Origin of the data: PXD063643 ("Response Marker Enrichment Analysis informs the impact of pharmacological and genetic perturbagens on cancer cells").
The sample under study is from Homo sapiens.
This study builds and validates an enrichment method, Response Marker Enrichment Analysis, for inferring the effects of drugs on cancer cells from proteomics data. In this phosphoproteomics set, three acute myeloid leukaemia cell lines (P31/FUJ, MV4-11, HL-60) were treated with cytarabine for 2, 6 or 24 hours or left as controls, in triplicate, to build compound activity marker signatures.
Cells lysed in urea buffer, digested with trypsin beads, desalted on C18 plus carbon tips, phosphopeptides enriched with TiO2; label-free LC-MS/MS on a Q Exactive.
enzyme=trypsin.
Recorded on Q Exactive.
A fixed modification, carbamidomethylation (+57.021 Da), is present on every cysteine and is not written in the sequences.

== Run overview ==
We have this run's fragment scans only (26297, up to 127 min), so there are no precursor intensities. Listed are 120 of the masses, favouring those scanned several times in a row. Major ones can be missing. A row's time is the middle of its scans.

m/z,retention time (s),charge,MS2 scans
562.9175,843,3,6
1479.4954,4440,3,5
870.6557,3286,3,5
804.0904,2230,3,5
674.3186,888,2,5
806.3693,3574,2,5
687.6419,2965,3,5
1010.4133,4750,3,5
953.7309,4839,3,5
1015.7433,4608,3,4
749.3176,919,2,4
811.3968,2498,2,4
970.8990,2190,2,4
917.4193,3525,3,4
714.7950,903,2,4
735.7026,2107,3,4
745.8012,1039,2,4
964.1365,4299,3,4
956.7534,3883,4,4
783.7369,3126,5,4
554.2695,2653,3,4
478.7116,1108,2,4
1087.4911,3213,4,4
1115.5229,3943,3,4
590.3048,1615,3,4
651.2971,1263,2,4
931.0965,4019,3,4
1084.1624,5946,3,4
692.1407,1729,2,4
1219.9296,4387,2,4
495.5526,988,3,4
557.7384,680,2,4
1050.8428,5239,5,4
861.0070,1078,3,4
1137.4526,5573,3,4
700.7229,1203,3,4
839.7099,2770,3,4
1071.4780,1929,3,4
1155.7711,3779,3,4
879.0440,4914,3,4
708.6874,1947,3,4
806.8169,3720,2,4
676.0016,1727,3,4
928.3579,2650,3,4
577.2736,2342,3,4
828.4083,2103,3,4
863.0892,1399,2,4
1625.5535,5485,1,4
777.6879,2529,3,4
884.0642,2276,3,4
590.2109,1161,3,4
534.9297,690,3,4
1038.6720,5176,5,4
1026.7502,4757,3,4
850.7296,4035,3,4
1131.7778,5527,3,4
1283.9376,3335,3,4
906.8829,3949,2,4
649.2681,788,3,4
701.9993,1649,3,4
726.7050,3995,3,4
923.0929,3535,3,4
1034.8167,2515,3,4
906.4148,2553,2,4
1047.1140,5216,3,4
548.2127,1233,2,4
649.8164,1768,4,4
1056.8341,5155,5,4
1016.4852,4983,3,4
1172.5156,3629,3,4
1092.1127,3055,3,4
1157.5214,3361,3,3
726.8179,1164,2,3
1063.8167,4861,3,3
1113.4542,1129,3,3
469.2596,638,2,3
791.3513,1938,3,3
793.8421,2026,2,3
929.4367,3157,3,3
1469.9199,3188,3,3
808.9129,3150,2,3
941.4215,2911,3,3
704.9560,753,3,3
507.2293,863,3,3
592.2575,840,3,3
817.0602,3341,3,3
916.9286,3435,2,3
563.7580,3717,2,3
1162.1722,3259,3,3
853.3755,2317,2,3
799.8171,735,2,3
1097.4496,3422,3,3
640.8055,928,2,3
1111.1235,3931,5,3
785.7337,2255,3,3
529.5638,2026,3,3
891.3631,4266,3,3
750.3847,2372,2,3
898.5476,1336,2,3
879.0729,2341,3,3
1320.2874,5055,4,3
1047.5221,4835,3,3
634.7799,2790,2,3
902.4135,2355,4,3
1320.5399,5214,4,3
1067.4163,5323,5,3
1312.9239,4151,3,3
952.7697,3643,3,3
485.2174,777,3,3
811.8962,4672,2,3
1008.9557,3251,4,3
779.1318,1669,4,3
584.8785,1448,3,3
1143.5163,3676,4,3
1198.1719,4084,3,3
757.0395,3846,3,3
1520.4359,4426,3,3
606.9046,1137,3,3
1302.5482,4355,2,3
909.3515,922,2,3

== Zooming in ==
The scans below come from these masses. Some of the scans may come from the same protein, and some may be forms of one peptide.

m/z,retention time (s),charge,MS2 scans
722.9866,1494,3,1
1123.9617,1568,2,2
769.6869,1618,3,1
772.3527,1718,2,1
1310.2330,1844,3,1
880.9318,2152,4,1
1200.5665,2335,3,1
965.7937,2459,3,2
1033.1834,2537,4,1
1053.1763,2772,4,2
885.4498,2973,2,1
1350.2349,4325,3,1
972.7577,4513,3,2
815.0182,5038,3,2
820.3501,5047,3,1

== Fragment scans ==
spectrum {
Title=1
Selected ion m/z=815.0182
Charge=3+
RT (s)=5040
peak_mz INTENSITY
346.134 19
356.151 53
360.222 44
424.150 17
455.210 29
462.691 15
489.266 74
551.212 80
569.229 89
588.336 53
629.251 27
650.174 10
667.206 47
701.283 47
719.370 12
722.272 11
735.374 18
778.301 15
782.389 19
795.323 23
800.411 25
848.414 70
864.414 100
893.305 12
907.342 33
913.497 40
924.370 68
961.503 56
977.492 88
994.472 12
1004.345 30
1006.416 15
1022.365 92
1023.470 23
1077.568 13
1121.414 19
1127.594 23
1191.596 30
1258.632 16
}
Best hit: QQDS[Phospho]QPEEVMDVLEM[Oxidation]VENVK
Match confidence: 0.98
Other possibilities: none
Assignments: {"y3 +NVK": 360.222, "y4 +E": 489.266, "y5 +V": 588.336, "y6 +M[Oxidation]": 735.374, "y7 +E": 864.414, "y8 +L": 977.492, "y10 +DV": 1191.596, "b5": 667.206, "b7 +PE": 893.305, "b8 +E": 1022.365, "b9 +V": 1121.414, "y7-CH4SO": 800.411, "y8-CH4SO": 913.497, "y10-CH4SO": 1127.594, "y11-CH4SO": 1258.632, "b5-H3PO4": 569.229, "b5-NH3": 650.174, "b7-H3PO4": 795.323, "b8-H3PO4": 924.370, "b8-H2O": 1004.345, "internal-PEEV": 455.210, "internal-PEEVMD": 701.283}

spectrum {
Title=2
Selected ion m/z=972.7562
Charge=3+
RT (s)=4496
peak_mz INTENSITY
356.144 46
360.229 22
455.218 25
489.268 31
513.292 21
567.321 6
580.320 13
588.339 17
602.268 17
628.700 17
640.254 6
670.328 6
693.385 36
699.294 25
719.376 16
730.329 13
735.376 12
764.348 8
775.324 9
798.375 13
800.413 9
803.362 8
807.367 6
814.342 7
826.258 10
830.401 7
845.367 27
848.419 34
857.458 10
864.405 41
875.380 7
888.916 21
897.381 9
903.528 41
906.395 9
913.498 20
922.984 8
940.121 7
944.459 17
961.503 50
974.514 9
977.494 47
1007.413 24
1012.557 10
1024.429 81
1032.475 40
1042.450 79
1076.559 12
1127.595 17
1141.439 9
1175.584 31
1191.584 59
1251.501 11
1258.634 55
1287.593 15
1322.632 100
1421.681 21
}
Compared with scan 1, the neutral mass is about 473.21 Da heavier. Shared peaks include that scan's y3, y4, y5, y6, y7, y8 and y10.
Best hit: ESEKQQDS[Phospho]QPEEVMDVLEM[Oxidation]VENVK
Match confidence: 0.95
Other possibilities: none
Assignments: {"y3 +NVK": 360.229, "y4 +E": 489.268, "y5 +V": 588.339, "y6 +M[Oxidation]": 735.376, "y7 +E": 864.405, "y8 +L": 977.494, "y9 +V": 1076.559, "y10 +D": 1191.584, "y11 +M": 1322.632, "y12 +V": 1421.681, "y15^2+ +PEE": 888.916, "b5": 602.268, "b6 +Q": 730.329, "b7 +D": 845.367, "y7-CH4SO": 800.413, "y8-CH4SO": 913.498, "y9-CH4SO": 1012.557, "y10-CH4SO": 1127.595, "y11-CH4SO": 1258.634, "b9-H3PO4": 1042.450, "b12-H3PO4^2+": 699.294, "b14-H3PO4^2+": 814.342, "internal-PEE": 356.144}

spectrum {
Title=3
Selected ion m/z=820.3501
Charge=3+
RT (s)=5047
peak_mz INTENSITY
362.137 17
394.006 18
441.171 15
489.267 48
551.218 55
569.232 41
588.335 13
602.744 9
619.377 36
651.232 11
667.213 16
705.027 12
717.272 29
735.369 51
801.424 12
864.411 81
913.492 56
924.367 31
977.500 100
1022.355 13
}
Compared with scan 1, the neutral mass is about 16.00 Da heavier. Recurring here: scan 1's b5, b8, y4, y5, y6, y7 and y8.
Best hit: QQDS[Phospho]QPEEVM[Oxidation]DVLEM[Oxidation]VENVK
Match confidence: 0.90
Other possibilities: none
Assignments: {"y4": 489.267, "y5 +V": 588.335, "y6 +M[Oxidation]": 735.369, "y7 +E": 864.411, "y8 +L": 977.500, "b5": 667.213, "b8 +PEE": 1022.355, "b4-H3PO4": 441.171, "b5-H3PO4": 569.232, "b8-H3PO4": 924.367, "internal-VM[Oxidation]D": 362.137, "internal-PEEVM[Oxidation]D": 717.272}

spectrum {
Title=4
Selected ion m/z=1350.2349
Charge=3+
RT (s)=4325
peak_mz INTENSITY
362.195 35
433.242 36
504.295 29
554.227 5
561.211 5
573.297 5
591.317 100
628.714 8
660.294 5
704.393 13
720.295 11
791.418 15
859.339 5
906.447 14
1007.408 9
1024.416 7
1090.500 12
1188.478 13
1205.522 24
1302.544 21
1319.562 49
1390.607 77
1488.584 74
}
Best hit: SQSEESASAFSADDLM[Oxidation]SIDLAEQMANDS[Phospho]DDSISAATNK isolated at M+1
Match confidence: 0.80
Other possibilities: SQSEESASAFSADDLMSIDLAEQM[Oxidation]ANDS[Phospho]DDSISAATNK isolated at M+1 [0.10]
Assignments for the first candidate: {"y4": 433.242, "y6 +SA": 591.317, "y7 +I": 704.393, "y8 +S": 791.418, "y9 +D": 906.447, "y11 +S[Phospho]D": 1188.478, "y14 +AND": 1488.584, "b5": 561.211, "b10": 1024.416, "y6-H2O": 573.297, "y11-H3PO4": 1090.500, "y12-H3PO4": 1205.522, "y13-H3PO4": 1319.562, "y13-H3PO4^2+": 660.294, "y14-H3PO4": 1390.607, "b9-H2O": 859.339, "b10-NH3": 1007.408}

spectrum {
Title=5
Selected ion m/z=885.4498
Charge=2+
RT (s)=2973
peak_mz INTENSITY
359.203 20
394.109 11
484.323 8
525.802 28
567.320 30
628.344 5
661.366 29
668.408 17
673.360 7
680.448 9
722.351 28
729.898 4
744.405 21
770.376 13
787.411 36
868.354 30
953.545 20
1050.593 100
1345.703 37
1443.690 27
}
Best hit: NVIPDT[Phospho]PPSTPLVPSR
Match confidence: 0.90
Other possibilities: none
Assignments: {"y3 +PSR": 359.203, "y6 +PLV": 668.408, "y9 +PST": 953.545, "y10 +P": 1050.593, "y10^2+": 525.802, "y13 +PDT[Phospho]": 1443.690, "y13^2+": 722.351, "y11-H3PO4^2+": 567.320, "y13-H3PO4": 1345.703, "y13-H3PO4^2+": 673.360, "y14-H3PO4^2+": 729.898, "y14-NH3^2+": 770.376}

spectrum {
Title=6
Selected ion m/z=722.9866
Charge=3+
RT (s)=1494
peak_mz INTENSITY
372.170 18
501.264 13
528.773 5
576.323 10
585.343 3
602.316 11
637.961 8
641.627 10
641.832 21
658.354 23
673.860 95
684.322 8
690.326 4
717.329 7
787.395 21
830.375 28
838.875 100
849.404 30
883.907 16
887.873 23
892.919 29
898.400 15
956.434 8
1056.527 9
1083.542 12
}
Best hit: FHSPSTTWS[Phospho]PNKDTPQEK
Match confidence: 0.65
Other possibilities: FHSPSTT[Phospho]WSPNKDTPQEK [0.10]; FHSPST[Phospho]TWSPNKDTPQEK [0.05]; FHSPS[Phospho]TTWSPNKDTPQEK [0.05]
Assignments for the first candidate: {"y4": 501.264, "y5 +T": 602.316, "y6 +D": 717.329, "y9 +PNK": 1056.527, "y9^2+": 528.773, "y15^2+": 898.400, "b3 +FHS": 372.170, "y15-H3PO4^2+": 849.404, "y16-H3PO4^2+": 892.919, "parent-H3PO4^3+": 690.326}

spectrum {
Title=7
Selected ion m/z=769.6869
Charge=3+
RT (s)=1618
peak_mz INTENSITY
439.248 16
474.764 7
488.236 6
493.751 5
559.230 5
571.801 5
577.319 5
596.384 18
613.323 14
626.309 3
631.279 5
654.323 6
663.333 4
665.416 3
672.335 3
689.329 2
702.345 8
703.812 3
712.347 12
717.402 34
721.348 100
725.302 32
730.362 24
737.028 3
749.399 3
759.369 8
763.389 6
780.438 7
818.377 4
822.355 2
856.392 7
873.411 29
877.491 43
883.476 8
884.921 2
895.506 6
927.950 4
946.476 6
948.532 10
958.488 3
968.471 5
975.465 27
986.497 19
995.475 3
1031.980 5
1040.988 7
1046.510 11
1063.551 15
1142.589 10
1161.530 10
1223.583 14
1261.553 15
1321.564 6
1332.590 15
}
Best hit: KPESPYGNLCDAPDS[Phospho]PRPVK
Match confidence: 0.99
Other possibilities: none
Assignments: {"y5": 596.384, "y6 +S[Phospho]": 763.389, "y8 +PD": 975.465, "y8^2+": 488.236, "y9 +A": 1046.510, "y10 +D": 1161.530, "y11 +C": 1321.564, "b6": 702.345, "b7 +G": 759.369, "b8 +N": 873.411, "b9 +L": 986.497, "b9^2+": 493.751, "b11 +CD": 1261.553, "b11^2+": 631.279, "b12 +A": 1332.590, "y6-H3PO4": 665.416, "y7-H3PO4": 780.438, "y8-H3PO4": 877.491, "y8-H3PO4^2+": 439.248, "y9-H3PO4": 948.532, "y9-H3PO4^2+": 474.764, "y10-H3PO4": 1063.551, "y11-H3PO4": 1223.583, "y17-H3PO4^2+": 927.950, "y19-H3PO4^2+": 1040.988, "b8-NH3": 856.392, "b19-H3PO4^2+": 1031.980, "parent-H3PO4^3+": 737.028}

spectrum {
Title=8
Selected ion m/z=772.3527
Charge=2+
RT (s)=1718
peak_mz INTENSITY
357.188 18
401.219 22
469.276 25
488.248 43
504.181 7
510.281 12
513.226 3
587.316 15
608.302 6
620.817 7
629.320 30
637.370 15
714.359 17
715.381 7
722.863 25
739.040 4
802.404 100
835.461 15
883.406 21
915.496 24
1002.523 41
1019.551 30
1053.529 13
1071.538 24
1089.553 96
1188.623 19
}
Best hit: TSS[Phospho]VSSISQVSPER
Match confidence: 0.40
Other possibilities: TS[Phospho]SVSSISQVSPER [0.35]; T[Phospho]SSVSSISQVSPER [0.25]
Assignments for the first candidate: {"y3 +PER": 401.219, "y4 +S": 488.248, "y5 +V": 587.316, "y6 +Q": 715.381, "y7 +S": 802.404, "y8 +I": 915.496, "y9 +S": 1002.523, "y10 +S": 1089.553, "y11 +V": 1188.623, "y10-H2O": 1071.538, "y12-H3PO4^2+": 629.320}

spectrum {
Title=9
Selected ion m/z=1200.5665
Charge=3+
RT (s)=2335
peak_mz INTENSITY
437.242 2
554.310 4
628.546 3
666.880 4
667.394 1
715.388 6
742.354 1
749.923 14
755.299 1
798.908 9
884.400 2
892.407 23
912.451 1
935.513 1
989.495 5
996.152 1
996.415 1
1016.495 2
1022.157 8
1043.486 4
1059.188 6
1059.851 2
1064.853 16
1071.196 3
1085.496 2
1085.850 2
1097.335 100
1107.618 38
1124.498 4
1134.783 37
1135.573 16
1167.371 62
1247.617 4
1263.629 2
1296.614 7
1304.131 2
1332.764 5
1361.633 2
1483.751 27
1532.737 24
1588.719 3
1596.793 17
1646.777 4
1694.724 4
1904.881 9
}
Best hit: PLPEPSEQEGES[Phospho]VKASQEPS[Phospho]PKPGTEVIPAAPR isolated at M+1
Match confidence: 0.30
Other possibilities: PLPEPSEQEGESVKAS[Phospho]QEPS[Phospho]PKPGTEVIPAAPR isolated at M+1 [0.25]; none of these [0.45]
Assignments for the first candidate: {"y11": 1107.618, "y11^2+": 554.310, "y13 +PK": 1332.764, "y13^2+": 666.880, "y15 +PS[Phospho]": 1596.793, "y15^2+": 798.908, "y24^2+": 1296.614, "b4": 437.242, "y9-H2O": 935.513, "y15-H3PO4^2+": 749.923, "y24-H3PO4^2+": 1247.617, "y29-H3PO4^2+": 1532.737, "b13-H3PO4": 1361.633, "b18-H3PO4": 1904.881}

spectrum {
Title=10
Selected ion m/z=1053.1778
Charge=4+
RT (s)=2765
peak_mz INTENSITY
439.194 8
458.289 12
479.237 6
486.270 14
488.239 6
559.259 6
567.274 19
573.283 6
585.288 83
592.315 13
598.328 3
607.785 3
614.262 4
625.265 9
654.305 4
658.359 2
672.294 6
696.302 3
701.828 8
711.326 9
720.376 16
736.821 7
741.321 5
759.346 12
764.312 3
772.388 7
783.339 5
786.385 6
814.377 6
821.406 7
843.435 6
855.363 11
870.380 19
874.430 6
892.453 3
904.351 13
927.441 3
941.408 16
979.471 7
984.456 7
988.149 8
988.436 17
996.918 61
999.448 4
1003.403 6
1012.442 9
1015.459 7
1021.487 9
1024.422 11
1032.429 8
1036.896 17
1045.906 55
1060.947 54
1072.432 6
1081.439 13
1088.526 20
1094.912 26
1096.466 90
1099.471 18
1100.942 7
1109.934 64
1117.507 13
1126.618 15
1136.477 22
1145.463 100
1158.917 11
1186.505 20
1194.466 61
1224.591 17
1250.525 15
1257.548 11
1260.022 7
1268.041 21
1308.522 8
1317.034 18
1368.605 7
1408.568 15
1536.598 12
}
Best hit: FSPFLQTAEDNTQDEVAGAPADHHGPS[Phospho]DEEQGS[Phospho]PPEDK
Match confidence: 0.90
Other possibilities: none
Assignments: {"y4": 488.239, "y5 +P": 585.288, "y19^2+": 1094.912, "y21^2+ +GA": 1158.917, "y22^2+ +A": 1194.466, "y24^2+ +EV": 1308.522, "b4": 479.237, "b5 +L": 592.315, "b6 +Q": 720.376, "b7 +T": 821.406, "b8 +A": 892.453, "b9 +E": 1021.487, "y5-H2O": 567.274, "y6-H3PO4": 654.305, "y7-H3PO4": 711.326, "y16-H3PO4^2+": 904.351, "y19-H3PO4^2+": 1045.906, "y20-H3PO4^2+": 1081.439, "y21-H3PO4^2+": 1109.934, "y22-H3PO4^2+": 1145.463, "y25-H3PO4^2+": 1317.034, "b8-H2O": 874.430, "internal-PFLQ": 486.270, "internal-PFLQTA": 658.359}

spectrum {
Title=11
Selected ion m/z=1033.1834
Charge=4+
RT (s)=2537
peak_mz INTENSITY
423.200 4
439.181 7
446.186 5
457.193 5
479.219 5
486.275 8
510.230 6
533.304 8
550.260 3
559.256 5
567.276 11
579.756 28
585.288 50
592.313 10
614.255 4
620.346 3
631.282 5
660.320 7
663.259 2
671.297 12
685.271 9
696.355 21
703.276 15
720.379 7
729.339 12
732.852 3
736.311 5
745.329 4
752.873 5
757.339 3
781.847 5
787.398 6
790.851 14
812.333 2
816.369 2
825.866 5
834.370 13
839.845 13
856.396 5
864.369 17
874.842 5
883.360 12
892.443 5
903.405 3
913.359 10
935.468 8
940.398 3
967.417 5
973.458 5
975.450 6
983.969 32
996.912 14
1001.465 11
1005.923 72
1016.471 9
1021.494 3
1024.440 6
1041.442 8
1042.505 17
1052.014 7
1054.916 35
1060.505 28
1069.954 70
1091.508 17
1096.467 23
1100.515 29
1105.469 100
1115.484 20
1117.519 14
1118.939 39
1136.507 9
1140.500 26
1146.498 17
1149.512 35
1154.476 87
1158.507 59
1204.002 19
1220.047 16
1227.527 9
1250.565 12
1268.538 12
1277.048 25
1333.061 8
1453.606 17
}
Relative to scan 10, this peptide measures about 79.98 Da lighter. Shared peaks include that scan's b5, b6, b8, b9 and y5. Shifted by that mass, divided by the ion's charge: scan 10's y19^2+ to 1054.916, y21^2+ to 1118.939, y22^2+ to 1154.476, y24^2+ to 1268.538.
Best hit: FSPFLQTAEDNTQDEVAGAPADHHGPS[Phospho]DEEQGSPPEDK
Match confidence: 0.75
Other possibilities: FSPFLQTAEDNTQDEVAGAPADHHGPSDEEQGS[Phospho]PPEDK [0.25]
Assignments for the first candidate: {"y5": 585.288, "y7 +GS": 729.339, "y10 +EEQ": 1115.484, "y16^2+": 913.359, "y19^2+ +PAD": 1054.916, "y21^2+ +GA": 1118.939, "y22^2+ +A": 1154.476, "y23^2+ +V": 1204.002, "y24^2+ +E": 1268.538, "b4": 479.219, "b5 +L": 592.313, "b6 +Q": 720.379, "b8 +TA": 892.443, "b9 +E": 1021.494, "b10 +D": 1136.507, "b11 +N": 1250.565, "b27^3+": 967.417, "y5-H2O": 567.276, "y14-H3PO4": 1453.606, "y16-H3PO4^2+": 864.369, "y19-H3PO4^2+": 1005.923, "y20-H3PO4^2+": 1041.442, "y21-H3PO4^2+": 1069.954, "y22-H3PO4^2+": 1105.469, "y25-H3PO4^2+": 1277.048, "internal-PPED": 439.181}

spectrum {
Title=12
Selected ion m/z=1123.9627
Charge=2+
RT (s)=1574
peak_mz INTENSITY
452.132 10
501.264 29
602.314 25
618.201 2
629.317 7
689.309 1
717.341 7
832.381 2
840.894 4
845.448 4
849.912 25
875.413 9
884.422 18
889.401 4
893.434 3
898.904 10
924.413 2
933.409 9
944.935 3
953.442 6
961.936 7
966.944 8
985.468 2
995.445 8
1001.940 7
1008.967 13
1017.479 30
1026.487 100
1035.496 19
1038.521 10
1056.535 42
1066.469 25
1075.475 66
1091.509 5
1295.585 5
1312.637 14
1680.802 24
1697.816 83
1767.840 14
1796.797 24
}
Best hit: FHS[Phospho]PSTTWS[Phospho]PNKDTPQEK
Match confidence: 0.75
Other possibilities: FHS[Phospho]PS[Phospho]TTWSPNKDTPQEK [0.10]; FHS[Phospho]PSTT[Phospho]WSPNKDTPQEK [0.05]; none of these [0.10]
Assignments for the first candidate: {"y4": 501.264, "y5 +T": 602.314, "y6 +D": 717.341, "y7 +K": 845.448, "y9 +PN": 1056.535, "b3 +FHS[Phospho]": 452.132, "y9-H2O": 1038.521, "y15-H3PO4": 1697.816, "y15-H2O^2+": 889.401, "b5-H2O": 618.201}

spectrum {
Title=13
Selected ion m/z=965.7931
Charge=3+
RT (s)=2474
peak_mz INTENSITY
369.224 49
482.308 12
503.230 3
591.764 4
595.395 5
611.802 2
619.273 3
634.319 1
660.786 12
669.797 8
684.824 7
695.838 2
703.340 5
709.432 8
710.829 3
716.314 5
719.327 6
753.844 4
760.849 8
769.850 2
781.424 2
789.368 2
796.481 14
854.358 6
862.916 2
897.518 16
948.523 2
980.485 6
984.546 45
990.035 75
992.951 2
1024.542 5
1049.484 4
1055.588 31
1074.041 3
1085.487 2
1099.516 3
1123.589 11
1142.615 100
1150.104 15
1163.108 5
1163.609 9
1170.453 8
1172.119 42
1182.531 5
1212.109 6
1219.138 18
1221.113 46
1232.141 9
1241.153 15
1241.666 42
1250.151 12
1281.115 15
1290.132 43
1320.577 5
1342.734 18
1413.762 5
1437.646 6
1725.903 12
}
Best hit: TVSS[Phospho]PPTS[Phospho]PRPGSAATVSASTSNIIPPR
Match confidence: 0.60
Other possibilities: T[Phospho]VSSPPTS[Phospho]PRPGSAATVSASTSNIIPPR [0.25]; TVS[Phospho]SPPTS[Phospho]PRPGSAATVSASTSNIIPPR [0.10]
Assignments for the first candidate: {"y3 +PPR": 369.224, "y4 +I": 482.308, "y5 +I": 595.395, "y6 +N": 709.432, "y7 +S": 796.481, "y8 +T": 897.518, "y9 +S": 984.546, "y10 +A": 1055.588, "y11 +S": 1142.615, "y12 +V": 1241.666, "y13 +T": 1342.734, "y14 +A": 1413.762, "y18": 1725.903, "y20^2+ +PR": 990.035, "y24^2+": 1221.113, "b10": 1170.453, "y21-H3PO4^2+": 1024.542, "y23-H3PO4^2+": 1123.589, "y24-H3PO4^2+": 1172.119, "y24-H2O^2+": 1212.109, "internal-PPTS[Phospho]PR": 716.314}

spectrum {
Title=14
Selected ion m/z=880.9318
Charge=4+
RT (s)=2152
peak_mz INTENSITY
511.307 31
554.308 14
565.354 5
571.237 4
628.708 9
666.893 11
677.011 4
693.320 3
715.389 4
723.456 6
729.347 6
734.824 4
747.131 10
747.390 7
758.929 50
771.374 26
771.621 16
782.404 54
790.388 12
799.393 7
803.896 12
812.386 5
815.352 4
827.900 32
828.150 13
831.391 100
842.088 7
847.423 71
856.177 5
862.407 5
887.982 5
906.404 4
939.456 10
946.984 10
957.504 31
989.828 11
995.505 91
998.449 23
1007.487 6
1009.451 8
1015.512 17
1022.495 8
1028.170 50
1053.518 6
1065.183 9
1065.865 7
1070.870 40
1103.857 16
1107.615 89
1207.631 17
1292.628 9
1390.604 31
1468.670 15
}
Best hit: PLPEPSEQEGESVKAS[Phospho]QEPSPKPGTEVIPAAPR isolated at M+2
Match confidence: 0.25
Other possibilities: PLPEPSEQEGES[Phospho]VKASQEPSPKPGTEVIPAAPR isolated at M+2 [0.05]; none of these [0.70]
Assignments for the first candidate: {"y5": 511.307, "y7 +VI": 723.456, "y11": 1107.615, "y11^2+": 554.308, "y13^2+ +PK": 666.893, "y15^2+ +PS": 758.929, "y29^3+": 1028.170, "y31^4+ +PE": 827.900, "y32^4+ +L": 856.177, "b9": 1007.487, "y19-H3PO4^2+": 957.504, "y24-H3PO4^2+": 1207.631, "internal-PSEQE": 571.237, "y31^4+ isotope": 828.150}

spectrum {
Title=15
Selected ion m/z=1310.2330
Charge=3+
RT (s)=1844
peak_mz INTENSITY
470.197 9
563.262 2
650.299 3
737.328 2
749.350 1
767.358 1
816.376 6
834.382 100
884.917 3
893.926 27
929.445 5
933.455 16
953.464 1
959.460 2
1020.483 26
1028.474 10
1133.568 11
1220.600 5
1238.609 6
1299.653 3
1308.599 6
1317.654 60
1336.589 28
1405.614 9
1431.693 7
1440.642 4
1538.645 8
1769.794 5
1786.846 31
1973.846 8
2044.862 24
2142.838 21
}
Best hit: AETASQSQRS[Phospho]PISDNSGCDAPGNSNPSLSVPSSAESEK
Match confidence: 0.75
Other possibilities: AETAS[Phospho]QSQRSPISDNSGCDAPGNSNPSLSVPSSAESEK [0.05]; none of these [0.20]
Assignments for the first candidate: {"y5": 563.262, "y6 +S": 650.299, "y7 +S": 737.328, "y8 +P": 834.382, "y9 +V": 933.455, "y10 +S": 1020.483, "y11 +L": 1133.568, "y12 +S": 1220.600, "y13 +P": 1317.654, "y14 +N": 1431.693, "y18": 1786.846, "y18^2+": 893.926, "y19^2+ +A": 929.445, "b9": 959.460, "b12 +S[Phospho]PI": 1336.589, "b14 +SD": 1538.645, "b20": 2142.838, "y8-H2O": 816.376, "y13-H2O": 1299.653, "y18-H2O^2+": 884.917, "b10-H3PO4": 1028.474, "b12-H3PO4": 1238.609, "b13-H2O": 1405.614, "b20-H3PO4": 2044.862, "a12": 1308.599, "internal-PGNSN": 470.197}

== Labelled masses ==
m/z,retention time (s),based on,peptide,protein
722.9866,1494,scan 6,FHSPSTTWS[Phospho]PNKDTPQEK (site uncertain),SCAF11
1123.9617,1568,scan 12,FHS[Phospho]PSTTWS[Phospho]PNKDTPQEK (site uncertain),SCAF11
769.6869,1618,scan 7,KPESPYGNLCDAPDS[Phospho]PRPVK,AKAP11
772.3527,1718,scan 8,TSS[Phospho]VSSISQVSPER (site uncertain),PI4KA
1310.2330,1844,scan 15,AETASQSQRS[Phospho]PISDNSGCDAPGNSNPSLSVPSSAESEK (uncertain),"SCAF11, if the peptide is right"
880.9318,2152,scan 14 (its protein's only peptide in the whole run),PLPEPSEQEGESVKAS[Phospho]QEPSPKPGTEVIPAAPR isolated at M+2 (only a guess),"FLYWCH2, if the peptide is right (rests on one peptide)"
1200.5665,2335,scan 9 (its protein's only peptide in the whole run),PLPEPSEQEGES[Phospho]VKASQEPS[Phospho]PKPGTEVIPAAPR isolated at M+1 (only a guess),"FLYWCH2, if the peptide is right (rests on one peptide)"
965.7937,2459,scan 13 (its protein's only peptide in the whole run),TVSS[Phospho]PPTS[Phospho]PRPGSAATVSASTSNIIPPR (site uncertain),SRP72 (rests on one peptide)
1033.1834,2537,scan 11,FSPFLQTAEDNTQDEVAGAPADHHGPS[Phospho]DEEQGSPPEDK (site uncertain),RREB1
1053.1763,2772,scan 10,FSPFLQTAEDNTQDEVAGAPADHHGPS[Phospho]DEEQGS[Phospho]PPEDK,RREB1
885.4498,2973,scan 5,NVIPDT[Phospho]PPSTPLVPSR,AKAP11
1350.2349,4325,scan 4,SQSEESASAFSADDLM[Oxidation]SIDLAEQMANDS[Phospho]DDSISAATNK isolated at M+1 (site uncertain),MRE11
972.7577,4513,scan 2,ESEKQQDS[Phospho]QPEEVMDVLEM[Oxidation]VENVK,PNN
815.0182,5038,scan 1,QQDS[Phospho]QPEEVMDVLEM[Oxidation]VENVK,PNN
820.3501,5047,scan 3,QQDS[Phospho]QPEEVM[Oxidation]DVLEM[Oxidation]VENVK,PNN

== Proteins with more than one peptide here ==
- Scans 1, 2 and 3: 2 peptides of Pinin (PNN, Q9H307). These scans cover residues 374-397 of its 717 residues.
- Scans 5 and 7: 2 peptides of A-kinase anchor protein 11 (AKAP11, Q9UKA4). These scans cover residues 419-438 and 1095-1110 of its 1901 residues.